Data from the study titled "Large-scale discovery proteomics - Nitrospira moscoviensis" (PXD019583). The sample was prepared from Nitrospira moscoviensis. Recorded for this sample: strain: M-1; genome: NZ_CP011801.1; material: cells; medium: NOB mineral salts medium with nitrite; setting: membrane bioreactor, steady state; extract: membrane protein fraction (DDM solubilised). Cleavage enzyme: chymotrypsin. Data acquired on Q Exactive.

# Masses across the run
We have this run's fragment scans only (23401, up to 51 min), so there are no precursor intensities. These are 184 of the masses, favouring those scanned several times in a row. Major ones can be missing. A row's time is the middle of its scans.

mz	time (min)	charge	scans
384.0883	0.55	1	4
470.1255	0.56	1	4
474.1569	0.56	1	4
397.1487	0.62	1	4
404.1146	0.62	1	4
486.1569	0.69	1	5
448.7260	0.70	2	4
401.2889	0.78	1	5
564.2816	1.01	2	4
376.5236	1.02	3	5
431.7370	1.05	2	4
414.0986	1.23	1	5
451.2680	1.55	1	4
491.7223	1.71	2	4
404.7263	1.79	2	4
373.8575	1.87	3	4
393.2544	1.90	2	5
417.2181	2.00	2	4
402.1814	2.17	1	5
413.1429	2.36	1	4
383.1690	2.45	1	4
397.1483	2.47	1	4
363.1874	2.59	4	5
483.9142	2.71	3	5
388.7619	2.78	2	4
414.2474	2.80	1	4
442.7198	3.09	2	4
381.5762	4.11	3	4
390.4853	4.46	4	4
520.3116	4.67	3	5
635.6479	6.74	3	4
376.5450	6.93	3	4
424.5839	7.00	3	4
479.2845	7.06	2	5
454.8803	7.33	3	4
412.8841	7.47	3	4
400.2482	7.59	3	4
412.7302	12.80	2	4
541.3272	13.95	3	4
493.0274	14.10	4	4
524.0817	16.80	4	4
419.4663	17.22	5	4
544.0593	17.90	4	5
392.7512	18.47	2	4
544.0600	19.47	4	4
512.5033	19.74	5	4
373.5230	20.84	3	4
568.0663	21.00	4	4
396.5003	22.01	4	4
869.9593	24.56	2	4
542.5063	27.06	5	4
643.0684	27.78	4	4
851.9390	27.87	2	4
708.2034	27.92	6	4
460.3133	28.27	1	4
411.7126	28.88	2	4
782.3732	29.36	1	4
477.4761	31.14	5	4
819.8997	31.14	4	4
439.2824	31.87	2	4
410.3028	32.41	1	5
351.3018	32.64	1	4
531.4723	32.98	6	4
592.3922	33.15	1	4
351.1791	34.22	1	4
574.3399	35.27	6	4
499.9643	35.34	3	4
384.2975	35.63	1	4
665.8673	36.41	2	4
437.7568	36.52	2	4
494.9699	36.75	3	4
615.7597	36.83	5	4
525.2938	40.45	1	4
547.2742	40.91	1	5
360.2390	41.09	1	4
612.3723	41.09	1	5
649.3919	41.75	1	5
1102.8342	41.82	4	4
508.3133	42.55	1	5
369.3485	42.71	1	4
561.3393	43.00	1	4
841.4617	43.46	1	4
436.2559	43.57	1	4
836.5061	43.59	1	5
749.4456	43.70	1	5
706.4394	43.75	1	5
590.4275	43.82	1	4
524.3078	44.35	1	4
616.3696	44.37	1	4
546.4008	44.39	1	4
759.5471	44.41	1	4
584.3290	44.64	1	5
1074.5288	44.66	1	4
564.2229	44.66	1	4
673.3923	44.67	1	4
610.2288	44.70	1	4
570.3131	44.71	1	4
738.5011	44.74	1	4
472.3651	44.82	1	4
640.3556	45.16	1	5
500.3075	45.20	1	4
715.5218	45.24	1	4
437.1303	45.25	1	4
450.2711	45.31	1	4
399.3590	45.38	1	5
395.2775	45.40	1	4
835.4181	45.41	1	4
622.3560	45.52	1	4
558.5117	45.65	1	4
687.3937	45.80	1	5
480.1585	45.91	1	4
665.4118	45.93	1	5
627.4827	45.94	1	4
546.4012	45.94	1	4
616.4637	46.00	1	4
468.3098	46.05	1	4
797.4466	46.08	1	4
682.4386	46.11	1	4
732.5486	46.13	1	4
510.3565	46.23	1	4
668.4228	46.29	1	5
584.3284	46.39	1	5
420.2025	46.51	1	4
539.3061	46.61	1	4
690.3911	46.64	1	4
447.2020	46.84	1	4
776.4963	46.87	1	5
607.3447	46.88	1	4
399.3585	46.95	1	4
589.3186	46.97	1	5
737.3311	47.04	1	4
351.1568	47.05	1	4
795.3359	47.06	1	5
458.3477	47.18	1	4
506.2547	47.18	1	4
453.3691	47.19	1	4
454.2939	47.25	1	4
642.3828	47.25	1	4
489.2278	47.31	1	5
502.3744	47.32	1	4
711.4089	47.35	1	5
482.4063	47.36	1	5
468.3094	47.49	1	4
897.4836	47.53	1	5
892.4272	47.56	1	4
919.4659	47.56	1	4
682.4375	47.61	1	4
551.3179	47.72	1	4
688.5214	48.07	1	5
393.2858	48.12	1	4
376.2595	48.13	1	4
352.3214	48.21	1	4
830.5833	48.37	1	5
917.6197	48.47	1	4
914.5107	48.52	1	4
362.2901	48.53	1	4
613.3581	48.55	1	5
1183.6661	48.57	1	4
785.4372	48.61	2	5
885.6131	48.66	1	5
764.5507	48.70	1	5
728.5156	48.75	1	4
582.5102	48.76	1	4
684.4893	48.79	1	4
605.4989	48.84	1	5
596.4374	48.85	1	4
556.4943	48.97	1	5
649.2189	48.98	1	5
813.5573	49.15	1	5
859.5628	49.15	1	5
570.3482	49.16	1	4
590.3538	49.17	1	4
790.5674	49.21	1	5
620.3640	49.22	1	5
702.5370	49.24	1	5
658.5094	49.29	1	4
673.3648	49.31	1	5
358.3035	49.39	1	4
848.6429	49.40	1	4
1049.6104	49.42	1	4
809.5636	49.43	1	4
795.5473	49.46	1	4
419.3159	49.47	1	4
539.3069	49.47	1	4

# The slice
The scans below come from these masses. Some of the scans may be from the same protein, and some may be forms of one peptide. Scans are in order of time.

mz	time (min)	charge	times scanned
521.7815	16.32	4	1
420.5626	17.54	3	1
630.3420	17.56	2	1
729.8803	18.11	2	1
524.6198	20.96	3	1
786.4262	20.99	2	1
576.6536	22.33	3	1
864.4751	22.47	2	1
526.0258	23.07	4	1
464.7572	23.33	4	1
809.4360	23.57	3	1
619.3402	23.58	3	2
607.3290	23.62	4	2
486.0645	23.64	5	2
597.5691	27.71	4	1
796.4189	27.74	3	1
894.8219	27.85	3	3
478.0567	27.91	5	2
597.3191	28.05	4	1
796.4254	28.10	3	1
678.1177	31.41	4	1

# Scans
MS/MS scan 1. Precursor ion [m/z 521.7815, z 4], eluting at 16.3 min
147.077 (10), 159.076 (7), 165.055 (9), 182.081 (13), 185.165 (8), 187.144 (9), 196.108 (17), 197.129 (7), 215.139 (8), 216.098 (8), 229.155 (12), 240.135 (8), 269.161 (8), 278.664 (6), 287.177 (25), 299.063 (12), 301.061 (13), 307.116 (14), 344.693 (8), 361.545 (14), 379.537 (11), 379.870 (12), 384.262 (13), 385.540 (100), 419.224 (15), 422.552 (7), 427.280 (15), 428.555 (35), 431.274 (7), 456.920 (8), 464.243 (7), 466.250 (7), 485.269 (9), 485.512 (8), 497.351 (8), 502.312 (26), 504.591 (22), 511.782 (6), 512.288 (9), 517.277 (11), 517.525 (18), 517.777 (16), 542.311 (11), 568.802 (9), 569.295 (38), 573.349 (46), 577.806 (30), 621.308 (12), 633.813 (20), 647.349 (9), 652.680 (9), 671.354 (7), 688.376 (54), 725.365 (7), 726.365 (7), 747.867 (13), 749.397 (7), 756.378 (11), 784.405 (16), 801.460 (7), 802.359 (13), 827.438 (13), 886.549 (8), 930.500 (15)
Call: ERERQRLADELDAARKQ 0.90
From: Putative Outer membrane protein, OmpA/MotB family (NITMOv2_0198, A0A0K2G6R5)
Peaks accounted for: y_1 = 147.077 | y_5-NH3(2+) = 278.664 | y_5(2+) = 287.177 | y_6(2+) = 344.693 | b_9(3+) = 385.540 | b_6-H2O(2+) = 419.224 | internal-AARK = 427.280 | b_10(3+) = 428.555 | y_3 = 431.274 | b_11(3+) = 466.250 | y_4 = 502.312 | b_12(3+) = 504.591 | b_8-NH3(2+) = 511.782 | precursor-H2O(4+) = 517.277 | precursor-NH3(4+) = 517.525 | precursor-NH3(4+) 13C = 517.777 | b_9-H2O(2+) = 568.802 | b_9-NH3(2+) = 569.295 | y_5 = 573.349 | b_9(2+) = 577.806 | b_10-NH3(2+) = 633.813 | y_6-NH3 = 671.354 | y_6 = 688.376 | b_12-NH3(2+) = 747.867 | b_12(2+) = 756.378 | y_7 = 801.460 | y_8 = 930.500

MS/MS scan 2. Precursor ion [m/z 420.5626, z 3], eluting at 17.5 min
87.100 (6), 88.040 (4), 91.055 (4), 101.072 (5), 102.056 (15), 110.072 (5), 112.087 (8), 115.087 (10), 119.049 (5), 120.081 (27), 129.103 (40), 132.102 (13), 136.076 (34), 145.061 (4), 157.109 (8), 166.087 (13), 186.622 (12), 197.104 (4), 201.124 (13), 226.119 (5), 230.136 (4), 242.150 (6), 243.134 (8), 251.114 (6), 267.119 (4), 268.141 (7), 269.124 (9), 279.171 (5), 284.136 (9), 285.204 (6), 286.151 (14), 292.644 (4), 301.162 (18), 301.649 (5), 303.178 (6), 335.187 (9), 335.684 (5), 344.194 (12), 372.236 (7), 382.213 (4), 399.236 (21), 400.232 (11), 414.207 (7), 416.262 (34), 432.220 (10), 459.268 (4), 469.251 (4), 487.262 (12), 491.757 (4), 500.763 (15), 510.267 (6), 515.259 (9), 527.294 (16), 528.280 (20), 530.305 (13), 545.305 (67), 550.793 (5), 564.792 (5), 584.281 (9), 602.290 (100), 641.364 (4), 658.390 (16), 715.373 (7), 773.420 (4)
Call: SGRVSDLERQL 0.99
From: Putative Outer membrane protein, OmpA/MotB family (NITMOv2_0198, A0A0K2G6R5)
Peaks accounted for: imm D = 88.040 | imm Q = 101.072 | imm E = 102.056 | imm R-NH3 = 112.087 | y_1 = 132.102 | b_2 = 145.061 | y_2-H2O = 242.150 | y_2-NH3 = 243.134 | internal-ER-H2O = 268.141 | b_3-NH3 = 284.136 | internal-ER = 286.151 | b_6-H2O(2+) = 292.644 | b_3 = 301.162 | b_6(2+) = 301.649 | a_4 = 372.236 | y_3-NH3 = 399.236 | b_4 = 400.232 | internal-ERQ = 414.207 | y_3 = 416.262 | a_5 = 459.268 | b_5-H2O = 469.251 | b_5 = 487.262 | b_9-H2O(2+) = 491.757 | b_9(2+) = 500.763 | y_4-H2O = 527.294 | y_4-NH3 = 528.280 | y_4 = 545.305 | b_10(2+) = 564.792 | b_6-H2O = 584.281 | b_6 = 602.290 | y_5-NH3 = 641.364 | y_5 = 658.390 | b_7 = 715.373 | y_6 = 773.420

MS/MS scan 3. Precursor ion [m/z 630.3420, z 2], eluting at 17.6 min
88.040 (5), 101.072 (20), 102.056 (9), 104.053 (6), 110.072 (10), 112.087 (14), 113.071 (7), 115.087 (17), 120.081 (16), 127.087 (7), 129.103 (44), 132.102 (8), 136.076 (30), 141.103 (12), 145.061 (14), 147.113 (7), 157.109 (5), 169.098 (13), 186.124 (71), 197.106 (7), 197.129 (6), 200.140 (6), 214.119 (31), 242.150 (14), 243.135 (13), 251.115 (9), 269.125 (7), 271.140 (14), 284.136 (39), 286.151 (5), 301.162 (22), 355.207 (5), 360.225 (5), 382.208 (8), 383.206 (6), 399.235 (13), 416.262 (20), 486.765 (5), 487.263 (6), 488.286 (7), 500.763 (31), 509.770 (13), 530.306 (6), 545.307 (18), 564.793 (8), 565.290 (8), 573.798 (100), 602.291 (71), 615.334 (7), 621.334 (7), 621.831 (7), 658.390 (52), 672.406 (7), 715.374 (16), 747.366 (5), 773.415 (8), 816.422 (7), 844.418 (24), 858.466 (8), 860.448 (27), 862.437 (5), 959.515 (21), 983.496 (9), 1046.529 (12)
Same neutral mass as scan 2, at another charge and at about the same time. Recurring here: scan 2's b_7, b_9(2+), b_10(2+), y_1, y_3, y_4, y_5 and y_6.
Call: SGRVSDLERQL 0.99
From: Putative Outer membrane protein, OmpA/MotB family (NITMOv2_0198, A0A0K2G6R5)
Peaks accounted for: imm D = 88.040 | imm Q = 101.072 | imm E = 102.056 | imm R-NH3 = 112.087 | y_1 = 132.102 | b_2 = 145.061 | y_2-H2O = 242.150 | y_2-NH3 = 243.135 | b_3-NH3 = 284.136 | internal-ER = 286.151 | b_3 = 301.162 | b_4-NH3 = 383.206 | y_3-NH3 = 399.235 | y_3 = 416.262 | b_5 = 487.263 | b_9(2+) = 500.763 | y_4 = 545.307 | b_10(2+) = 564.793 | b_10(2+) 13C = 565.290 | b_6 = 602.291 | precursor-H2O(2+) = 621.334 | precursor-NH3(2+) = 621.831 | y_5 = 658.390 | b_7 = 715.374 | y_6 = 773.415 | a_8 = 816.422 | b_8 = 844.418 | y_7 = 860.448 | y_8 = 959.515 | b_9-NH3 = 983.496

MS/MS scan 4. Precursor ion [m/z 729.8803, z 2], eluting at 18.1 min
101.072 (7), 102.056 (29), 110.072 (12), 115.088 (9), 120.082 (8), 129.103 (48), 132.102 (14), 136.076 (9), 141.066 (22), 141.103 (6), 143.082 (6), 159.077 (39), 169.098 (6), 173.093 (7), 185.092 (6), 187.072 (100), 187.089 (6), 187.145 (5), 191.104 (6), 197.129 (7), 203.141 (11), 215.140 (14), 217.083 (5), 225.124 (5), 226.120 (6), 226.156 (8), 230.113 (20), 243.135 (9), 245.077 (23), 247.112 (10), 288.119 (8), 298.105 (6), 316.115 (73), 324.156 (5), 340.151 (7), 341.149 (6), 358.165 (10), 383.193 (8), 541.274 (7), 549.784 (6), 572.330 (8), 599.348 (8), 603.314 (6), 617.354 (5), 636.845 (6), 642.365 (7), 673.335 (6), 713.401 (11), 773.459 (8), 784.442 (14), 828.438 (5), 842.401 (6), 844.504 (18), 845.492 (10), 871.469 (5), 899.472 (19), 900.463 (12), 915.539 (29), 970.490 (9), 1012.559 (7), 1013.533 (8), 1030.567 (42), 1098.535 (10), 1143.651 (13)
Call: ADELDAARKQTGAL 0.99
From: Putative Outer membrane protein, OmpA/MotB family (NITMOv2_0198, A0A0K2G6R5)
Peaks accounted for: imm Q = 101.072 | imm E = 102.056 | internal-AA-CO = 115.088 | y_1 = 132.102 | internal-AA = 143.082 | a_2 = 159.077 | b_2 = 187.072 | y_2 = 203.141 | internal-EL-CO = 215.140 | internal-DE-CO = 217.083 | internal-EL-H2O = 225.124 | internal-QT = 230.113 | internal-EL = 243.135 | internal-DE = 245.077 | a_3 = 288.119 | b_3-H2O = 298.105 | b_3 = 316.115 | internal-DEL-H2O = 340.151 | internal-DEL = 358.165 | b_10-NH3(2+) = 541.274 | b_10(2+) = 549.784 | y_11(2+) = 572.330 | y_6-H2O = 599.348 | y_12(2+) = 636.845 | y_7 = 773.459 | b_8 = 842.401 | y_8 = 844.504 | y_9 = 915.539 | b_9 = 970.490 | y_10-H2O = 1012.559 | y_10-NH3 = 1013.533 | y_10 = 1030.567 | y_11 = 1143.651

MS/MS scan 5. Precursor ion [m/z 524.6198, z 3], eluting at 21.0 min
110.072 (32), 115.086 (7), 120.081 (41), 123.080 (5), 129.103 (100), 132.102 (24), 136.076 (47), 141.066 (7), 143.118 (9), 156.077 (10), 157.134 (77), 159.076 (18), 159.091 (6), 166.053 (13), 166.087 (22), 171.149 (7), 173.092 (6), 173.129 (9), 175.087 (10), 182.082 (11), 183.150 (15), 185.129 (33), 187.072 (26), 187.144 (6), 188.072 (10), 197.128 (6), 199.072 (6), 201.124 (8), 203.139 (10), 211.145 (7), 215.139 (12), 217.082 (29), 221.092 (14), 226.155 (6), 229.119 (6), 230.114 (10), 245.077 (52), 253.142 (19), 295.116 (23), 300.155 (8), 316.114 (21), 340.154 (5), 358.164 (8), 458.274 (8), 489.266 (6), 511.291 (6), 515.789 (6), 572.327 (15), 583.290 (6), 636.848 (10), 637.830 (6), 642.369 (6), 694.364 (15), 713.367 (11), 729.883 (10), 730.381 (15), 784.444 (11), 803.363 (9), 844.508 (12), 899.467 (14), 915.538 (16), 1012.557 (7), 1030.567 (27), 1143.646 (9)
Relative to scan 4, this peptide measures about 113.09 Da heavier. Recurring here: that scan's y_1, y_2, y_8, y_9, y_10, y_11, y_11(2+) and y_12(2+). Moved by the same mass: that scan's b_2 to 300.155 (b_3 here).
Call: LADELDAARKQTGAL 0.99
From: Putative Outer membrane protein, OmpA/MotB family (NITMOv2_0198, A0A0K2G6R5)
Peaks accounted for: y_1 = 132.102 | a_2 = 157.134 | b_2 = 185.129 | y_2 = 203.139 | internal-TGA = 230.114 | b_3 = 300.155 | internal-ADE = 316.114 | internal-DEL = 358.164 | y_9(2+) = 458.274 | y_5 = 489.266 | y_10(2+) = 515.789 | y_11(2+) = 572.327 | y_12(2+) = 636.848 | y_13(2+) = 694.364 | y_14(2+) = 729.883 | y_14(2+) 13C = 730.381 | y_8 = 844.508 | y_9 = 915.538 | y_10-H2O = 1012.557 | y_10 = 1030.567 | y_11 = 1143.646

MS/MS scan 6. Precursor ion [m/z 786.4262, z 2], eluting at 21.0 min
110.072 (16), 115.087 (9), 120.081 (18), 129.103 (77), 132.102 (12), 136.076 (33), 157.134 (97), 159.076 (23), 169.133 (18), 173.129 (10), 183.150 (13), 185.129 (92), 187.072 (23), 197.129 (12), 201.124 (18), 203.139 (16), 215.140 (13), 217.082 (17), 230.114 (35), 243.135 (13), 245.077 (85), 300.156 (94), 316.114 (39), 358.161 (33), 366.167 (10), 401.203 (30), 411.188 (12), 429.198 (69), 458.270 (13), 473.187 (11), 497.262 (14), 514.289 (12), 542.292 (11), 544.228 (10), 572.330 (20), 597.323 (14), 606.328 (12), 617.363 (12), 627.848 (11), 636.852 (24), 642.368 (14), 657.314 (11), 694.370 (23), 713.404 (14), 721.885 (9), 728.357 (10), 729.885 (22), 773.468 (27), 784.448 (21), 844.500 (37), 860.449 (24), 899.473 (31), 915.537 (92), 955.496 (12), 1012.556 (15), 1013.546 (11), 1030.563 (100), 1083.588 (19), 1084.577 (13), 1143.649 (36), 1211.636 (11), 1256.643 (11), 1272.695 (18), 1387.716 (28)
The same neutral mass as scan 5, at another charge and at about the same time. Recurring here: that scan's y_9, y_9(2+), y_10, y_11, y_11(2+), y_12(2+), y_13(2+) and y_14(2+).
Call: LADELDAARKQTGAL 0.99
From: Putative Outer membrane protein, OmpA/MotB family (NITMOv2_0198, A0A0K2G6R5)
Peaks accounted for: y_1 = 132.102 | a_2 = 157.134 | internal-TG = 159.076 | b_2 = 185.129 | internal-AD = 187.072 | y_2 = 203.139 | internal-EL-CO = 215.140 | internal-DE-CO = 217.082 | internal-QT = 230.114 | internal-EL = 243.135 | internal-DE = 245.077 | b_3 = 300.156 | internal-ADE = 316.114 | internal-DEL = 358.161 | a_4 = 401.203 | b_4-H2O = 411.188 | b_4 = 429.198 | y_9(2+) = 458.270 | internal-DELD = 473.187 | a_5 = 514.289 | b_5 = 542.292 | y_11(2+) = 572.330 | b_11-H2O(2+) = 597.323 | b_11(2+) = 606.328 | y_6 = 617.363 | y_12-H2O(2+) = 627.848 | y_12(2+) = 636.852 | b_6 = 657.314 | y_13(2+) = 694.370 | b_7 = 728.357 | y_14(2+) = 729.885 | y_7 = 773.468 | y_8 = 844.500 | y_9 = 915.537 | b_9 = 955.496 | y_10-H2O = 1012.556 | y_10-NH3 = 1013.546 | y_10 = 1030.563 | b_10 = 1083.588 | y_11 = 1143.649 | b_11 = 1211.636 | y_12 = 1272.695 | y_13 = 1387.716

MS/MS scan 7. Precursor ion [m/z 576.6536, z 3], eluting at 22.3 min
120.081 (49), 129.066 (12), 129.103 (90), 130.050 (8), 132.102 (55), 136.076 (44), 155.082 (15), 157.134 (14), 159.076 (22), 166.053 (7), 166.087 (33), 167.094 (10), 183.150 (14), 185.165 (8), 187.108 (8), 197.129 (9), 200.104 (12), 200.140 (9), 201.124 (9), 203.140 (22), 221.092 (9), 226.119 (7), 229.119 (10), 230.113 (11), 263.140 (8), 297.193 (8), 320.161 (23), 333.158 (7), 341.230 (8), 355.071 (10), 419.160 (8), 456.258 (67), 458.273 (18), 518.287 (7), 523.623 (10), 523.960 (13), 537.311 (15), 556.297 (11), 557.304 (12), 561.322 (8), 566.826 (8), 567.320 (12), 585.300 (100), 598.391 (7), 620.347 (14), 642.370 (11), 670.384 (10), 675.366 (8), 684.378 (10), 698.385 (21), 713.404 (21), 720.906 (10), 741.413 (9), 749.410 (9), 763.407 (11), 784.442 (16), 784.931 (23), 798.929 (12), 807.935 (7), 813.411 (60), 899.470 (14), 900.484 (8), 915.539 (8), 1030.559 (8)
Against scan 6, this peptide measures about 156.10 Da heavier. The peaks in common include that scan's y_1, y_2, y_9, y_9(2+) and y_10. Shifted by that mass: scan 6's b_2 to 341.230 (b_3 here), b_3 to 456.258 (b_4 here), b_4 to 585.300 (b_5 here), b_5 to 698.385 (b_6 here), b_6 to 813.411 (b_7 here).
Call: RLADELDAARKQTGAL 0.99
From: Putative Outer membrane protein, OmpA/MotB family (NITMOv2_0198, A0A0K2G6R5)
Peaks accounted for: y_1 = 132.102 | y_2 = 203.140 | internal-TGA = 230.113 | b_3 = 341.230 | b_4 = 456.258 | y_9(2+) = 458.273 | b_10(2+) = 556.297 | a_5 = 557.304 | b_5 = 585.300 | b_11(2+) = 620.347 | b_12-H2O(2+) = 675.366 | b_12(2+) = 684.378 | b_6 = 698.385 | b_14(2+) = 763.407 | b_15(2+) = 798.929 | b_7 = 813.411 | y_9 = 915.539 | y_10 = 1030.559

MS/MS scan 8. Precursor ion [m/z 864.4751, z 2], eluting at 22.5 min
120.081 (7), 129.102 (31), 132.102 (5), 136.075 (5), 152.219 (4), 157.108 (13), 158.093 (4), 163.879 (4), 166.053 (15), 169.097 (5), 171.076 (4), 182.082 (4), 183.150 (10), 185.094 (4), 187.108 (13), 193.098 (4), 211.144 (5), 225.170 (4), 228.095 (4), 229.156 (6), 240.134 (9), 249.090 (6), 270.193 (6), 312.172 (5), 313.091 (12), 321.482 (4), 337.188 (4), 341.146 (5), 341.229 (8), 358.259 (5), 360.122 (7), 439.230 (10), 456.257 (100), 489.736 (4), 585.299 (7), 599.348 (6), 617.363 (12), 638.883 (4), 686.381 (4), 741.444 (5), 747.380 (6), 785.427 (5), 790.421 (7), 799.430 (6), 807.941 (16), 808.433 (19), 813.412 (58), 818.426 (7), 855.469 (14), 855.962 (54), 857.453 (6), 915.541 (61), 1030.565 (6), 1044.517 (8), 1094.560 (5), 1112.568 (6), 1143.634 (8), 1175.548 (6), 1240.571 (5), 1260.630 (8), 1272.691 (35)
The same neutral mass as scan 7, in a different charge state and at about the same time. Shared peaks include that scan's b_3, b_4, b_5, b_7, y_1, y_9 and y_10.
Call: RLADELDAARKQTGAL 0.99
From: Putative Outer membrane protein, OmpA/MotB family (NITMOv2_0198, A0A0K2G6R5)
Peaks accounted for: y_1 = 132.102 | b_2 = 270.193 | b_3 = 341.229 | b_4-NH3 = 439.230 | b_4 = 456.257 | b_5 = 585.299 | y_6-H2O = 599.348 | y_6 = 617.363 | b_15-NH3(2+) = 790.421 | b_7 = 813.412 | precursor-H2O(2+) = 855.469 | precursor-NH3(2+) = 855.962 | y_9 = 915.541 | y_10 = 1030.565 | b_10-NH3 = 1094.560 | y_12 = 1272.691

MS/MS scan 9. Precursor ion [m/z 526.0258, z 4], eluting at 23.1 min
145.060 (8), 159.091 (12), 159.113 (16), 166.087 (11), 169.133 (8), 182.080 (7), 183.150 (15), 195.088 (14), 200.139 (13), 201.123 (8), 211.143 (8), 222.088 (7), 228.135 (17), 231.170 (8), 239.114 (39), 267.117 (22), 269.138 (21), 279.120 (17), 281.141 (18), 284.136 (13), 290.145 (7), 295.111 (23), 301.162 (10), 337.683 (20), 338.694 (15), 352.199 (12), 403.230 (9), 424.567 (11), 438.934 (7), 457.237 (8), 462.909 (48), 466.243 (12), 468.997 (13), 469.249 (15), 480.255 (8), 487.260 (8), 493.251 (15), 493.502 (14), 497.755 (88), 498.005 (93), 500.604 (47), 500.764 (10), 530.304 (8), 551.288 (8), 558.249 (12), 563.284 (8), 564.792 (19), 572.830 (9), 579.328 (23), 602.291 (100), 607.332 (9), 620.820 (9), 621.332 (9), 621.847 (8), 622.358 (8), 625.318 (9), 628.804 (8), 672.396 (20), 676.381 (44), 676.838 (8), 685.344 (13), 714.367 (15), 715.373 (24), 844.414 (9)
Relative to scan 3, this peptide measures about 841.40 Da heavier. The peaks in common include that scan's b_2, b_3, b_5, b_6, b_7, b_8, b_9(2+) and b_10(2+).
Call: SGRVSDLERQLADRDRDL 0.99
From: Putative Outer membrane protein, OmpA/MotB family (NITMOv2_0198, A0A0K2G6R5)
Peaks accounted for: b_2 = 145.060 | b_3-NH3 = 284.136 | b_3 = 301.162 | y_5(2+) = 337.683 | y_3 = 403.230 | y_11(3+) = 462.909 | b_5-H2O = 469.249 | b_5 = 487.260 | y_12(3+) = 500.604 | b_9(2+) = 500.764 | y_9(2+) = 551.288 | b_10(2+) = 564.792 | b_6 = 602.291 | y_10-NH3(2+) = 620.820 | b_11(2+) = 621.332 | y_11-NH3(2+) = 685.344 | b_13(2+) = 714.367 | b_7 = 715.373 | b_8 = 844.414

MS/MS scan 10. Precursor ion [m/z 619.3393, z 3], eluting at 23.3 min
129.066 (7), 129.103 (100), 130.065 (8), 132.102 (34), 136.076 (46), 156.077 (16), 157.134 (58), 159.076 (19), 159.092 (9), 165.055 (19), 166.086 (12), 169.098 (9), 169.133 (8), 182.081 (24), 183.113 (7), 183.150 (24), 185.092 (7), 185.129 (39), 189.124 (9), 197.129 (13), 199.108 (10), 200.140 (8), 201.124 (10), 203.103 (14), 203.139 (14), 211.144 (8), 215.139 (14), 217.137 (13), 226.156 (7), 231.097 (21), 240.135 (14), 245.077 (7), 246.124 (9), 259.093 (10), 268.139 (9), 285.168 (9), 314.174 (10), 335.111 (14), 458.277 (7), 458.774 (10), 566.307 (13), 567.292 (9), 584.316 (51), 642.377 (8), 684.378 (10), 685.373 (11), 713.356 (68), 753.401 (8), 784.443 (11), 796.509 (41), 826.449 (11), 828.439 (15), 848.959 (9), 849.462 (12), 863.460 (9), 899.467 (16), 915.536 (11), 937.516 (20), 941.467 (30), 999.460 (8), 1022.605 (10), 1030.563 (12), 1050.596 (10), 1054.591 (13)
Against scan 7, the neutral mass is about 128.06 Da heavier. Recurring here: scan 7's y_1, y_2, y_9, y_9(2+) and y_10. Moved by the same mass, divided by the ion's charge: scan 7's b_4 to 584.316 (b_5 here), b_5 to 713.356 (b_6 here), b_6 to 826.449 (b_7 here), b_7 to 941.467 (b_8 here), b_11(2+) to 684.378 (b_12(2+) here).
Call: QRLADELDAARKQTGAL 0.99
From: Putative Outer membrane protein, OmpA/MotB family (NITMOv2_0198, A0A0K2G6R5)
Peaks accounted for: y_1 = 132.102 | y_2-H2O = 185.129 | y_2 = 203.139 | b_2-NH3 = 268.139 | b_2 = 285.168 | y_9(2+) = 458.277 | b_5-H2O = 566.307 | b_5-NH3 = 567.292 | b_5 = 584.316 | b_12(2+) = 684.378 | b_6 = 713.356 | b_7 = 826.449 | y_9 = 915.536 | b_8 = 941.467 | y_10 = 1030.563

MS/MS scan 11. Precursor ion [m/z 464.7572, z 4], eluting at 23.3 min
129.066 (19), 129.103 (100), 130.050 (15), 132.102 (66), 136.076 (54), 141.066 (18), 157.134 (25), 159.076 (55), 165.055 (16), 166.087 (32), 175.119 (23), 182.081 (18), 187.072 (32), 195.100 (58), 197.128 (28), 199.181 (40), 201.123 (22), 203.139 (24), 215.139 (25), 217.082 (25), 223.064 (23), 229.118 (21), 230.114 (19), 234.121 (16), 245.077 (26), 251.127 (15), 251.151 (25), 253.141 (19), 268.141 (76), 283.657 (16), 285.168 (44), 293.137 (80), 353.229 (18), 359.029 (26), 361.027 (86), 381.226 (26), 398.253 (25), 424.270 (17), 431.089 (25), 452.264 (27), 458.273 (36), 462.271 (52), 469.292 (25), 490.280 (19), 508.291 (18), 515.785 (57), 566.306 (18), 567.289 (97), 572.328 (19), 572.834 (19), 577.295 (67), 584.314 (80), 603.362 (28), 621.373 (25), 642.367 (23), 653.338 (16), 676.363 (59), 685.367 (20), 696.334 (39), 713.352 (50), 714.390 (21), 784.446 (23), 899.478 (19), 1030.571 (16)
The same neutral mass as scan 10, at another charge and at about the same time. The peaks in common include scan 10's b_2, b_5, b_6, y_1, y_2, y_9(2+) and y_10.
Call: QRLADELDAARKQTGAL 0.99
From: Putative Outer membrane protein, OmpA/MotB family (NITMOv2_0198, A0A0K2G6R5)
Peaks accounted for: y_1 = 132.102 | y_2 = 203.139 | internal-TGA = 230.114 | b_2-NH3 = 268.141 | b_5-H2O(2+) = 283.657 | b_2 = 285.168 | b_3-NH3 = 381.226 | b_3 = 398.253 | b_4-NH3 = 452.264 | y_9(2+) = 458.273 | b_4 = 469.292 | y_10(2+) = 515.785 | b_5-H2O = 566.306 | b_5-NH3 = 567.289 | y_11(2+) = 572.328 | y_11(2+) 13C = 572.834 | b_5 = 584.314 | y_13-H2O(2+) = 685.367 | b_6-NH3 = 696.334 | b_6 = 713.352 | y_10 = 1030.571

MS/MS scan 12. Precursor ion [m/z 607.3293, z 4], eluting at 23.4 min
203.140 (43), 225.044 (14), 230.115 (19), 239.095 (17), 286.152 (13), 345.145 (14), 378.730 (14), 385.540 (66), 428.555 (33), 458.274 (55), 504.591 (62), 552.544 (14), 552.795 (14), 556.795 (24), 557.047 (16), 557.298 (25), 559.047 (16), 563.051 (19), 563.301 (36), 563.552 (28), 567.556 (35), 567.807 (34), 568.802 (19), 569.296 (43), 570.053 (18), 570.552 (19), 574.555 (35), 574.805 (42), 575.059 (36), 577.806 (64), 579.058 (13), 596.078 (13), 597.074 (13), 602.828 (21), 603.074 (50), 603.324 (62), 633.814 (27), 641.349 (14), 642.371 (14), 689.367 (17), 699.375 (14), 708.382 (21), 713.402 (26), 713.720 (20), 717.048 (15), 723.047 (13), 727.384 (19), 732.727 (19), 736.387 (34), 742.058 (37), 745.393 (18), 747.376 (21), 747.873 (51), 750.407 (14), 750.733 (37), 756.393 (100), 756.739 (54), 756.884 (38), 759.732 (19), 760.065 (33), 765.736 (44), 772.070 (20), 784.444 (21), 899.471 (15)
Against scan 1, the neutral mass is about 342.19 Da heavier. Shared peaks include that scan's b_9(2+), b_9(3+), b_10(3+) and b_12(3+). Moved by the same mass, divided by the ion's charge: that scan's y_5(2+) to 458.274 (y_9(2+) here).
Call: ERERQRLADELDAARKQTGAL 0.90
From: Putative Outer membrane protein, OmpA/MotB family (NITMOv2_0198, A0A0K2G6R5)
Peaks accounted for: y_2 = 203.140 | internal-QT = 230.115 | b_2 = 286.152 | b_9(3+) = 385.540 | b_10(3+) = 428.555 | y_9(2+) = 458.274 | b_12(3+) = 504.591 | b_9-H2O(2+) = 568.802 | b_9-NH3(2+) = 569.296 | b_9(2+) = 577.806 | precursor-H2O(4+) = 602.828 | precursor-NH3(4+) = 603.074 | precursor-NH3(4+) 13C = 603.324 | b_10-NH3(2+) = 633.814 | b_17(3+) = 689.367 | b_18(3+) = 723.047 | b_19(3+) = 742.058 | b_12-H2O(2+) = 747.376 | b_12-NH3(2+) = 747.873 | b_20(3+) = 765.736

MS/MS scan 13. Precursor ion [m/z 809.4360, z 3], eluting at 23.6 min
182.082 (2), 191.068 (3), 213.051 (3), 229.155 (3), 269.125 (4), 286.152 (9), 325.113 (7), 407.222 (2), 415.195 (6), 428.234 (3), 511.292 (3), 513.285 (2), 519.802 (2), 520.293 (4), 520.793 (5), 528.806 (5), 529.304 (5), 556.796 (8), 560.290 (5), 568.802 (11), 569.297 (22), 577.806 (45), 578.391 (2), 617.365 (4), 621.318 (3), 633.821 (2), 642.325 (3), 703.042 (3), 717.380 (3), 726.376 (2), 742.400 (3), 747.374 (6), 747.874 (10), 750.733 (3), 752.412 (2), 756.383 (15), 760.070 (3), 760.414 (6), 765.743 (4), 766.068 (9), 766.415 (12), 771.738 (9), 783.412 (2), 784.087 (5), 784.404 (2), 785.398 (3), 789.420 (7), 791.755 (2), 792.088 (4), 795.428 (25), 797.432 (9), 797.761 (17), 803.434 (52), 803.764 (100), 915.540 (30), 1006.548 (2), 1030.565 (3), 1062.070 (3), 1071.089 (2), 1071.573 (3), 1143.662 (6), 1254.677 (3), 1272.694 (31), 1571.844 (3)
Compared with scan 1, the neutral mass is about 342.19 Da heavier. The peaks in common include that scan's b_9(2+) and b_12(2+). Shifted by that mass: that scan's y_5 to 915.540 (y_9 here), y_6 to 1030.565 (y_10 here), y_7 to 1143.662 (y_11 here), y_8 to 1272.694 (y_12 here).
Call: ERERQRLADELDAARKQTGAL 0.90
From: Putative Outer membrane protein, OmpA/MotB family (NITMOv2_0198, A0A0K2G6R5)
Peaks accounted for: b_2-NH3 = 269.125 | b_2 = 286.152 | b_3 = 415.195 | b_6(2+) = 428.234 | b_8-H2O(2+) = 511.292 | b_8(2+) = 520.293 | b_8(2+) 13C = 520.793 | b_9-H2O(2+) = 568.802 | b_9-NH3(2+) = 569.297 | b_9(2+) = 577.806 | y_6 = 617.365 | b_10-NH3(2+) = 633.821 | b_10(2+) = 642.325 | b_12-H2O(2+) = 747.374 | b_12-NH3(2+) = 747.874 | b_12(2+) = 756.383 | precursor-H2O(3+) = 803.434 | precursor-NH3(3+) = 803.764 | y_9 = 915.540 | y_18(2+) = 1006.548 | y_10 = 1030.565 | y_19-H2O(2+) = 1062.070 | y_11 = 1143.662 | y_12-H2O = 1254.677 | y_12 = 1272.694 | y_15 = 1571.844

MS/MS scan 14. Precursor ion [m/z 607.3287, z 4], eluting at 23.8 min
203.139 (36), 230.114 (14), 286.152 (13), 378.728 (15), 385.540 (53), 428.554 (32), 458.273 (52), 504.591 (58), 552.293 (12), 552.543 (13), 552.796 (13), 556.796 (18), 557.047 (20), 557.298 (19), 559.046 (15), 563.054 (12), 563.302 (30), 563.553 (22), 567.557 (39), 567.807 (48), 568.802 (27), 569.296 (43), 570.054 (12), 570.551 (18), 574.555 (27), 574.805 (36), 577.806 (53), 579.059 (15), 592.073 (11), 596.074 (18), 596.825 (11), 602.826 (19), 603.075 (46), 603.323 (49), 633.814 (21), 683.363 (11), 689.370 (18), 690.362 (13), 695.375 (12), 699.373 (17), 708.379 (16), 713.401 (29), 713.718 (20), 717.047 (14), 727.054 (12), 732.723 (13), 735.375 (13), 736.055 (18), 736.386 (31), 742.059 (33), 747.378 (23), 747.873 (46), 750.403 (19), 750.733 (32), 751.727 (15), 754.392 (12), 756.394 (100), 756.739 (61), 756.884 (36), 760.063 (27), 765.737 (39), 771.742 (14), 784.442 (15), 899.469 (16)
Same precursor as scan 12 and at about the same time. Recurring here: that scan's b_9(3+), b_10(3+), b_12(3+), b_17(3+), b_19(3+), b_20(3+), y_2 and y_9(2+).
Call: ERERQRLADELDAARKQTGAL 0.90
From: Putative Outer membrane protein, OmpA/MotB family (NITMOv2_0198, A0A0K2G6R5)
Peaks accounted for: y_2 = 203.139 | internal-QT = 230.114 | b_2 = 286.152 | b_9(3+) = 385.540 | b_10(3+) = 428.554 | y_9(2+) = 458.273 | b_12(3+) = 504.591 | b_9-H2O(2+) = 568.802 | b_9-NH3(2+) = 569.296 | b_9(2+) = 577.806 | precursor-H2O(4+) = 602.826 | precursor-NH3(4+) = 603.075 | precursor-NH3(4+) 13C = 603.323 | b_10-NH3(2+) = 633.814 | b_17(3+) = 689.370 | b_11-NH3(2+) = 690.362 | b_19(3+) = 742.059 | b_12-H2O(2+) = 747.378 | b_12-NH3(2+) = 747.873 | b_20(3+) = 765.737

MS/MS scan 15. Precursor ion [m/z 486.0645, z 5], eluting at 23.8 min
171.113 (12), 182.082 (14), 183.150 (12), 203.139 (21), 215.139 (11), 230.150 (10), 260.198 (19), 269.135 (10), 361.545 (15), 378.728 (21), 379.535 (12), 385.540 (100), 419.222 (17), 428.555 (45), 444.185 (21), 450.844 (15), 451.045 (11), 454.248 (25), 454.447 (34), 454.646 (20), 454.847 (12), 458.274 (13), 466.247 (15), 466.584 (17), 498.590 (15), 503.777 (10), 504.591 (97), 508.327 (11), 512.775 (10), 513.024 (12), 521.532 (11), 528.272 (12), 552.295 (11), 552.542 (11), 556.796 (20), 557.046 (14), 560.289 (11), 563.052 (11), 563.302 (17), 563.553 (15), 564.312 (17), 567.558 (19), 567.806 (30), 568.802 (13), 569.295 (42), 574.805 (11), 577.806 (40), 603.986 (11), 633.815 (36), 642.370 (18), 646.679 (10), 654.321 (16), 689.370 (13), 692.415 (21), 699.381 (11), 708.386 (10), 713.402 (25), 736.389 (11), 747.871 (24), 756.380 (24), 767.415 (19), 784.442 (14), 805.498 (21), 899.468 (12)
Same neutral mass as scan 14, in a different charge state and at about the same time. Recurring here: scan 14's b_9(2+), b_9(3+), b_10(3+), b_12(3+), b_17(3+), y_2 and y_9(2+).
Call: ERERQRLADELDAARKQTGAL 0.90
From: Putative Outer membrane protein, OmpA/MotB family (NITMOv2_0198, A0A0K2G6R5)
Peaks accounted for: y_2 = 203.139 | y_7-NH3(2+) = 378.728 | b_9(3+) = 385.540 | b_6-H2O(2+) = 419.222 | b_10(3+) = 428.555 | y_9(2+) = 458.274 | b_11(3+) = 466.247 | b_11(3+) 13C = 466.584 | b_12(3+) = 504.591 | b_13(3+) = 528.272 | b_9-H2O(2+) = 568.802 | b_9-NH3(2+) = 569.295 | b_9(2+) = 577.806 | b_15(3+) = 603.986 | b_10-NH3(2+) = 633.815 | b_16(3+) = 646.679 | b_17(3+) = 689.370 | b_12-NH3(2+) = 747.871 | b_12(2+) = 756.380

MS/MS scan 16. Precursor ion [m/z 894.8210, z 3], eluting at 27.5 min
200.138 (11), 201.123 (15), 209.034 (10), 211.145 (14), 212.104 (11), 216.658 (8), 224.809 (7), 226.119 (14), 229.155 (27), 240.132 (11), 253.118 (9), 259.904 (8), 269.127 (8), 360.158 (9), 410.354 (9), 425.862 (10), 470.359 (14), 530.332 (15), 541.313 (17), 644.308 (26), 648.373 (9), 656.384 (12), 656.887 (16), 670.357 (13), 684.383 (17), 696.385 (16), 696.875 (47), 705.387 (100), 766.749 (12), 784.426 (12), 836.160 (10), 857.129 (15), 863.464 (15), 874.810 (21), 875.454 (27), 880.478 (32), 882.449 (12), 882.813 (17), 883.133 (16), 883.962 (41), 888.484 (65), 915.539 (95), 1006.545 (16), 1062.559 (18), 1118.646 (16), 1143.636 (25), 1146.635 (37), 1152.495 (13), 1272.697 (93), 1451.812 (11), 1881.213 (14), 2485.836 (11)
Call: AALERERQRLADELDAARKQTGAL with an M+1 precursor 0.60
From: Putative Outer membrane protein, OmpA/MotB family (NITMOv2_0198, A0A0K2G6R5), if the peptide is right
Peaks accounted for: b_5 = 541.313 | b_6 = 670.357 | b_12-H2O(2+) = 696.385 | b_12-NH3(2+) = 696.875 | b_12(2+) = 705.387 | b_15-NH3(2+) = 875.454 | b_15(2+) = 883.962 | precursor-H2O(3+) = 888.484 | y_9 = 915.539 | y_18(2+) = 1006.545 | y_19-NH3(2+) = 1062.559 | y_11 = 1143.636 | y_12 = 1272.697

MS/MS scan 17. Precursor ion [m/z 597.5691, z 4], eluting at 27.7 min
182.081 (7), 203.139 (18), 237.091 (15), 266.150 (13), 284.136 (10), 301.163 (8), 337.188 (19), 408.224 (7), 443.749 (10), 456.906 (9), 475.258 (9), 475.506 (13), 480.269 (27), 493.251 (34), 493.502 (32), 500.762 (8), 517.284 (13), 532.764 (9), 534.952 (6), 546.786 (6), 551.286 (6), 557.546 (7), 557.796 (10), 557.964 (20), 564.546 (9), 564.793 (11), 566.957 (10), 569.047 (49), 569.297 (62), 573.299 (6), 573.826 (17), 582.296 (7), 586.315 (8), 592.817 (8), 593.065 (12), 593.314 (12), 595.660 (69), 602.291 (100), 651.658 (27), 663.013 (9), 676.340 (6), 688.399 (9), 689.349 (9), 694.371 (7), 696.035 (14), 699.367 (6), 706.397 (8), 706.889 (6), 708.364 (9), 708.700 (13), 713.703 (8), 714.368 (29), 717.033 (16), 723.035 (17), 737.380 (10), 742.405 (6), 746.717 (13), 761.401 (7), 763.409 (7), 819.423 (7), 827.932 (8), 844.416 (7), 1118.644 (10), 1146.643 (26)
Call: SGRVSDLERQLADRDRDLTAL with an M+1 precursor 0.99
From: Putative Outer membrane protein, OmpA/MotB family (NITMOv2_0198, A0A0K2G6R5)
Peaks accounted for: y_2 = 203.139 | b_3-NH3 = 284.136 | b_3 = 301.163 | y_8(2+) = 480.269 | b_9(2+) = 500.762 | y_14(3+) = 557.964 | b_10(2+) = 564.793 | b_15(3+) = 566.957 | y_10(2+) = 573.299 | precursor-H2O(4+) = 592.817 | precursor-NH3(4+) = 593.065 | precursor-NH3(4+) 13C = 593.314 | y_15(3+) = 595.660 | b_6 = 602.291 | y_17(3+) = 663.013 | y_6 = 688.399 | y_18(3+) = 696.035 | b_13(2+) = 714.368 | y_13-NH3(2+) = 763.409 | y_14-NH3(2+) = 827.932 | b_8 = 844.416

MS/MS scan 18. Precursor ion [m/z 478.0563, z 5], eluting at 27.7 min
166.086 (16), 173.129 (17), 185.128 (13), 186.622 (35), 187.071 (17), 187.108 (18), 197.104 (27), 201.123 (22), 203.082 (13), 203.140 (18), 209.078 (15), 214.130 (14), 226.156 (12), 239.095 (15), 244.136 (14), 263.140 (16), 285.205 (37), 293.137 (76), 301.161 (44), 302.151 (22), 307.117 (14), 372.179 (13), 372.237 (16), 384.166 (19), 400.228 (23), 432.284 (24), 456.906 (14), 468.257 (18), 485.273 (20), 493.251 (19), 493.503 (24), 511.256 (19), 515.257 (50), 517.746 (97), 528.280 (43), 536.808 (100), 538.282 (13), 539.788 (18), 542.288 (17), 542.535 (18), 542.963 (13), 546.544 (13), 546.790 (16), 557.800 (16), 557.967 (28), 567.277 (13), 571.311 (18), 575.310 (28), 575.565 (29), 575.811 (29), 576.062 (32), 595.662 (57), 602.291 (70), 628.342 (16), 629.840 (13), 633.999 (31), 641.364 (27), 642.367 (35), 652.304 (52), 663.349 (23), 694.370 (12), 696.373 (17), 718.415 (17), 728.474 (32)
Relative to scan 9, this peptide measures about 285.17 Da heavier. The peaks in common include scan 9's b_3 and b_6. Shifted by that mass, divided by the ion's charge: scan 9's y_11(3+) to 557.967 (y_14(3+) here), y_12(3+) to 595.662 (y_15(3+) here).
Call: SGRVSDLERQLADRDRDLTAL 0.90
From: Putative Outer membrane protein, OmpA/MotB family (NITMOv2_0198, A0A0K2G6R5)
Peaks accounted for: y_2-H2O = 185.128 | y_2 = 203.140 | b_5(2+) = 244.136 | b_6-NH3(2+) = 293.137 | b_3 = 301.161 | a_4 = 372.237 | b_4 = 400.228 | y_14(3+) = 557.967 | y_15(3+) = 595.662 | b_6 = 602.291 | y_11(2+) = 629.840 | y_16(3+) = 633.999

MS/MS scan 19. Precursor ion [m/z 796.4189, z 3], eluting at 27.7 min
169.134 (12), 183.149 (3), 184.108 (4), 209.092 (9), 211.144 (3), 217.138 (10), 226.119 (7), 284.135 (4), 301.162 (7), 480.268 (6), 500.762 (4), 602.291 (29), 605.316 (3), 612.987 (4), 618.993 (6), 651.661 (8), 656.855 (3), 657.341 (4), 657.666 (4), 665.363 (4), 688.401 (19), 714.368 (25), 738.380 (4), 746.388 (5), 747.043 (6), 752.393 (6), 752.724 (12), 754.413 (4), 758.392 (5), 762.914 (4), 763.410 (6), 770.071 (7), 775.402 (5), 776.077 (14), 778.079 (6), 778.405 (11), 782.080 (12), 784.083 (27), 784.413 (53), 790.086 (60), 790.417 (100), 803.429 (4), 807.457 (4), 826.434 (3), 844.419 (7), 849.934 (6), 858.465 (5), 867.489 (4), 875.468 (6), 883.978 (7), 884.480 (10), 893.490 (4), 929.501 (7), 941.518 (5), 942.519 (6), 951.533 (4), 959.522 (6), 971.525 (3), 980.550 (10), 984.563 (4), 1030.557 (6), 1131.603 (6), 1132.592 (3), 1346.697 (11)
Call: SGRVSDLERQLADRDRDLTAL with an M+1 precursor 0.90
From: Putative Outer membrane protein, OmpA/MotB family (NITMOv2_0198, A0A0K2G6R5)
Peaks accounted for: b_3-NH3 = 284.135 | b_3 = 301.162 | y_8(2+) = 480.268 | b_9(2+) = 500.762 | b_6 = 602.291 | b_12(2+) = 656.855 | y_6 = 688.401 | b_13(2+) = 714.368 | y_13-H2O(2+) = 762.914 | y_13-NH3(2+) = 763.410 | precursor-H2O(3+) = 790.086 | precursor-NH3(3+) = 790.417 | y_7 = 803.429 | b_8 = 844.419 | b_15(2+) = 849.934 | y_15-H2O(2+) = 883.978 | y_15-NH3(2+) = 884.480 | y_8-H2O = 941.518 | y_8-H2O 13C = 942.519 | y_8 = 959.522

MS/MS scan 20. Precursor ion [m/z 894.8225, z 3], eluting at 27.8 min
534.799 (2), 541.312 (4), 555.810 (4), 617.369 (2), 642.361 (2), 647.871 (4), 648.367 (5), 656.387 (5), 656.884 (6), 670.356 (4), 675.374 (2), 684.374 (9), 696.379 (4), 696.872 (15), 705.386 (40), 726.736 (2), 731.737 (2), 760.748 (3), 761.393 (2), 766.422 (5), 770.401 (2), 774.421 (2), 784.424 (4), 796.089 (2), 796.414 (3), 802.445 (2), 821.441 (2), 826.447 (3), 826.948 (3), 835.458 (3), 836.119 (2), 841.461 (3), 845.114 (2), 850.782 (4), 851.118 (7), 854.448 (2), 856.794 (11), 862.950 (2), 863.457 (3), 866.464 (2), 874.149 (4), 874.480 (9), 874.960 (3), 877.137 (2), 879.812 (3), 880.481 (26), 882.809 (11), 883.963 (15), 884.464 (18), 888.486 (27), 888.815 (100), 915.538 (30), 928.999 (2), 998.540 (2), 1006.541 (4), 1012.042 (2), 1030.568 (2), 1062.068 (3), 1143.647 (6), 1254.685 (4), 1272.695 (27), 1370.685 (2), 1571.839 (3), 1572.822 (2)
Call: AALERERQRLADELDAARKQTGAL with an M+1 precursor 0.90
From: Putative Outer membrane protein, OmpA/MotB family (NITMOv2_0198, A0A0K2G6R5)
Peaks accounted for: b_5 = 541.312 | b_9(2+) = 555.810 | y_6 = 617.369 | a_6 = 642.361 | b_11(2+) = 647.871 | b_11(2+) 13C = 648.367 | b_6 = 670.356 | b_12-H2O(2+) = 696.379 | b_12-NH3(2+) = 696.872 | b_12(2+) = 705.386 | b_13-NH3(2+) = 761.393 | b_7 = 826.447 | b_15-H2O(2+) = 874.960 | b_15(2+) = 883.963 | b_15(2+) 13C = 884.464 | precursor-H2O(3+) = 888.486 | precursor-NH3(3+) = 888.815 | y_9 = 915.538 | y_18(2+) = 1006.541 | y_10 = 1030.568 | y_19-H2O(2+) = 1062.068 | y_11 = 1143.647 | y_12-H2O = 1254.685 | y_12 = 1272.695 | y_13-NH3 = 1370.685 | y_15 = 1571.839

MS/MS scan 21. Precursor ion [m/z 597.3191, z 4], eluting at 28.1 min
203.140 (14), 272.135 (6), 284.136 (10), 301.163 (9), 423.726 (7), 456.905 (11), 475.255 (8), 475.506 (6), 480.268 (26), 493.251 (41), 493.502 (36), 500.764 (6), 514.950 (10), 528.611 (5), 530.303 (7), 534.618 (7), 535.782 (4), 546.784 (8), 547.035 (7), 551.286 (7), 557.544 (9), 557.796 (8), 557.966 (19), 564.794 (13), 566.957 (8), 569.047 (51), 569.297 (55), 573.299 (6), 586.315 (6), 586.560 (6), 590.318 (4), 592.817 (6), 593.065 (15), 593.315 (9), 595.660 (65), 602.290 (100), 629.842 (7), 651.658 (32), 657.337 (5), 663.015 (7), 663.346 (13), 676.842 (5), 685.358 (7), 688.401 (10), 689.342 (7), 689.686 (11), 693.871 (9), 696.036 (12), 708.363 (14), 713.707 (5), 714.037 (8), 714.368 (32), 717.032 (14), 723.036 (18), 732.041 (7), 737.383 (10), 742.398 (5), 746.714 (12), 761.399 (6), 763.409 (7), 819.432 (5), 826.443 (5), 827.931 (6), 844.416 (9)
Same neutral mass as scan 18, at another charge and at about the same time. Recurring here: scan 18's b_3, b_6, y_2, y_11(2+), y_14(3+) and y_15(3+).
Call: SGRVSDLERQLADRDRDLTAL 0.99
From: Putative Outer membrane protein, OmpA/MotB family (NITMOv2_0198, A0A0K2G6R5)
Peaks accounted for: y_2 = 203.140 | internal-DR = 272.135 | b_3-NH3 = 284.136 | b_3 = 301.163 | y_8(2+) = 480.268 | b_9(2+) = 500.764 | y_13(3+) = 514.950 | b_14(3+) = 528.611 | y_14(3+) = 557.966 | b_10(2+) = 564.794 | b_15(3+) = 566.957 | y_10(2+) = 573.299 | precursor-H2O(4+) = 592.817 | precursor-NH3(4+) = 593.065 | precursor-NH3(4+) 13C = 593.315 | y_15(3+) = 595.660 | b_6 = 602.290 | y_11(2+) = 629.842 | b_17(3+) = 657.337 | y_17(3+) = 663.015 | y_17(3+) 13C = 663.346 | y_12-NH3(2+) = 685.358 | y_6 = 688.401 | y_12(2+) = 693.871 | y_18(3+) = 696.036 | b_13(2+) = 714.368 | y_13-NH3(2+) = 763.409 | y_14-NH3(2+) = 827.931 | b_8 = 844.416

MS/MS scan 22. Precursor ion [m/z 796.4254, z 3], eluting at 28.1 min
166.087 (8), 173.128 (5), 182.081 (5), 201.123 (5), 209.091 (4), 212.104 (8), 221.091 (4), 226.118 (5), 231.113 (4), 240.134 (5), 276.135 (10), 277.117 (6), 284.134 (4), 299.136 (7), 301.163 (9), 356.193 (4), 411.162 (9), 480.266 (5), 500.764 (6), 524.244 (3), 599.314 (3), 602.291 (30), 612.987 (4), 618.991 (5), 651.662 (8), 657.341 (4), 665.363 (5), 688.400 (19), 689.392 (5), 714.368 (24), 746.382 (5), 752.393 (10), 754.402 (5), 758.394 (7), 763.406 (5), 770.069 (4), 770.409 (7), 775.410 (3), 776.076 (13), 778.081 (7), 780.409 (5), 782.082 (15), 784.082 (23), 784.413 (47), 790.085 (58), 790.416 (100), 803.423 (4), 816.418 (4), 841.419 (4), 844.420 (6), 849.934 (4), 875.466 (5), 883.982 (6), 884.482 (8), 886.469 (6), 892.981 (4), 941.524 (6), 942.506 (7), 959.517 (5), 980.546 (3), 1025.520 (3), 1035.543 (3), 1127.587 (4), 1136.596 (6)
Call: SGRVSDLERQLADRDRDLTAL with an M+1 precursor 0.90
From: Putative Outer membrane protein, OmpA/MotB family (NITMOv2_0198, A0A0K2G6R5)
Peaks accounted for: b_3-NH3 = 284.134 | b_3 = 301.163 | y_8(2+) = 480.266 | b_9(2+) = 500.764 | b_6 = 602.291 | y_6 = 688.400 | b_13(2+) = 714.368 | y_13-NH3(2+) = 763.406 | precursor-H2O(3+) = 790.085 | precursor-NH3(3+) = 790.416 | y_7 = 803.423 | a_8 = 816.418 | b_15-NH3(2+) = 841.419 | b_8 = 844.420 | b_15(2+) = 849.934 | y_15-H2O(2+) = 883.982 | y_15-NH3(2+) = 884.482 | y_15(2+) = 892.981 | y_8-H2O = 941.524 | y_8-NH3 = 942.506 | y_8 = 959.517 | y_10-H2O = 1127.587

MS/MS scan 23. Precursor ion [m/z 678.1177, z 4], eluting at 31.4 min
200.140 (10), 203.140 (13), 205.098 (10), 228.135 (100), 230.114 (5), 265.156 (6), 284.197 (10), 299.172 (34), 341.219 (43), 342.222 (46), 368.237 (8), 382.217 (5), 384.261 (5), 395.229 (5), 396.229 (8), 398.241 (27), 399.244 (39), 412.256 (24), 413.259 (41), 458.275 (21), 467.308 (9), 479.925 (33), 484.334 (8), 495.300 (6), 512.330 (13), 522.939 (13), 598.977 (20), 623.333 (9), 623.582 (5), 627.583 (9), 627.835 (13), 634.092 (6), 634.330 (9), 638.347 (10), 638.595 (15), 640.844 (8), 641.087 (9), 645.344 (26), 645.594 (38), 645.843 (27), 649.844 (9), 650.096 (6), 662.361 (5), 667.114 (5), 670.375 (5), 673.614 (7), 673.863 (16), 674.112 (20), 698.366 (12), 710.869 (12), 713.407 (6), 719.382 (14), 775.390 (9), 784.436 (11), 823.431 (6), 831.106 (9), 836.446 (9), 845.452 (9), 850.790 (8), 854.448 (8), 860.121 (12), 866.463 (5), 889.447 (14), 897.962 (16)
Call: [+27.9949]-AALERERQRLADELDAARKQTGAL 0.30
From: Putative Outer membrane protein, OmpA/MotB family (NITMOv2_0198, A0A0K2G6R5), if the peptide is right
Peaks accounted for: y_2 = 203.140 | internal-TGA = 230.114 | y_9(2+) = 458.275 | b_12(3+) = 479.925 | b_13(3+) = 522.939 | b_15(3+) = 598.977 | precursor-H2O(4+) = 673.614 | precursor-NH3(4+) = 673.863 | precursor-NH3(4+) 13C = 674.112 | b_18(3+) = 698.366 | b_12-NH3(2+) = 710.869 | b_12(2+) = 719.382 | b_13-NH3(2+) = 775.390 | b_22(3+) = 836.446 | b_7 = 854.448 | b_23(3+) = 860.121 | b_15-NH3(2+) = 889.447 | b_15(2+) = 897.962

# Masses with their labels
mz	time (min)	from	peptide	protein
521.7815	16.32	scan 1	ERERQRLADELDAARKQ	Putative Outer membrane protein, OmpA/MotB family (A0A0K2G6R5)
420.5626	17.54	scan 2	SGRVSDLERQL	Putative Outer membrane protein, OmpA/MotB family (A0A0K2G6R5)
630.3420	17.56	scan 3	SGRVSDLERQL	Putative Outer membrane protein, OmpA/MotB family (A0A0K2G6R5)
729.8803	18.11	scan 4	ADELDAARKQTGAL	Putative Outer membrane protein, OmpA/MotB family (A0A0K2G6R5)
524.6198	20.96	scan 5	LADELDAARKQTGAL	Putative Outer membrane protein, OmpA/MotB family (A0A0K2G6R5)
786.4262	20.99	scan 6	LADELDAARKQTGAL	Putative Outer membrane protein, OmpA/MotB family (A0A0K2G6R5)
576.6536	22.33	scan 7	RLADELDAARKQTGAL	Putative Outer membrane protein, OmpA/MotB family (A0A0K2G6R5)
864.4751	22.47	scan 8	RLADELDAARKQTGAL	Putative Outer membrane protein, OmpA/MotB family (A0A0K2G6R5)
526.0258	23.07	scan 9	SGRVSDLERQLADRDRDL	Putative Outer membrane protein, OmpA/MotB family (A0A0K2G6R5)
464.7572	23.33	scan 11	QRLADELDAARKQTGAL	Putative Outer membrane protein, OmpA/MotB family (A0A0K2G6R5)
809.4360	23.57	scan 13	ERERQRLADELDAARKQTGAL	Putative Outer membrane protein, OmpA/MotB family (A0A0K2G6R5)
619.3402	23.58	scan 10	QRLADELDAARKQTGAL	Putative Outer membrane protein, OmpA/MotB family (A0A0K2G6R5)
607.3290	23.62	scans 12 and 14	ERERQRLADELDAARKQTGAL	Putative Outer membrane protein, OmpA/MotB family (A0A0K2G6R5)
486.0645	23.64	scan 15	ERERQRLADELDAARKQTGAL	Putative Outer membrane protein, OmpA/MotB family (A0A0K2G6R5)
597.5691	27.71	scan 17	SGRVSDLERQLADRDRDLTAL with an M+1 precursor	Putative Outer membrane protein, OmpA/MotB family (A0A0K2G6R5)
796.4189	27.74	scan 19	SGRVSDLERQLADRDRDLTAL with an M+1 precursor	Putative Outer membrane protein, OmpA/MotB family (A0A0K2G6R5)
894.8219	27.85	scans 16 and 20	AALERERQRLADELDAARKQTGAL with an M+1 precursor	Putative Outer membrane protein, OmpA/MotB family (A0A0K2G6R5)
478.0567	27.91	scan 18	SGRVSDLERQLADRDRDLTAL	Putative Outer membrane protein, OmpA/MotB family (A0A0K2G6R5)
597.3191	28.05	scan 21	SGRVSDLERQLADRDRDLTAL	Putative Outer membrane protein, OmpA/MotB family (A0A0K2G6R5)
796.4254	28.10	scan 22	SGRVSDLERQLADRDRDLTAL with an M+1 precursor	Putative Outer membrane protein, OmpA/MotB family (A0A0K2G6R5)
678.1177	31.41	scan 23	[+27.9949]-AALERERQRLADELDAARKQTGAL (only a guess)	Putative Outer membrane protein, OmpA/MotB family (A0A0K2G6R5), if the peptide is right

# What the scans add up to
- Scans 1, 2, 3, 4, 5, 6, 7, 8, 9, 10, 11, 12, 13, 14, 15, 17, 18, 19, 20, 21 and 22: 10 peptides of Putative Outer membrane protein, OmpA/MotB family (NITMOv2_0198, A0A0K2G6R5). These scans cover residues 55-99 of its 415 residues. Scans 16 and 23 may belong here too.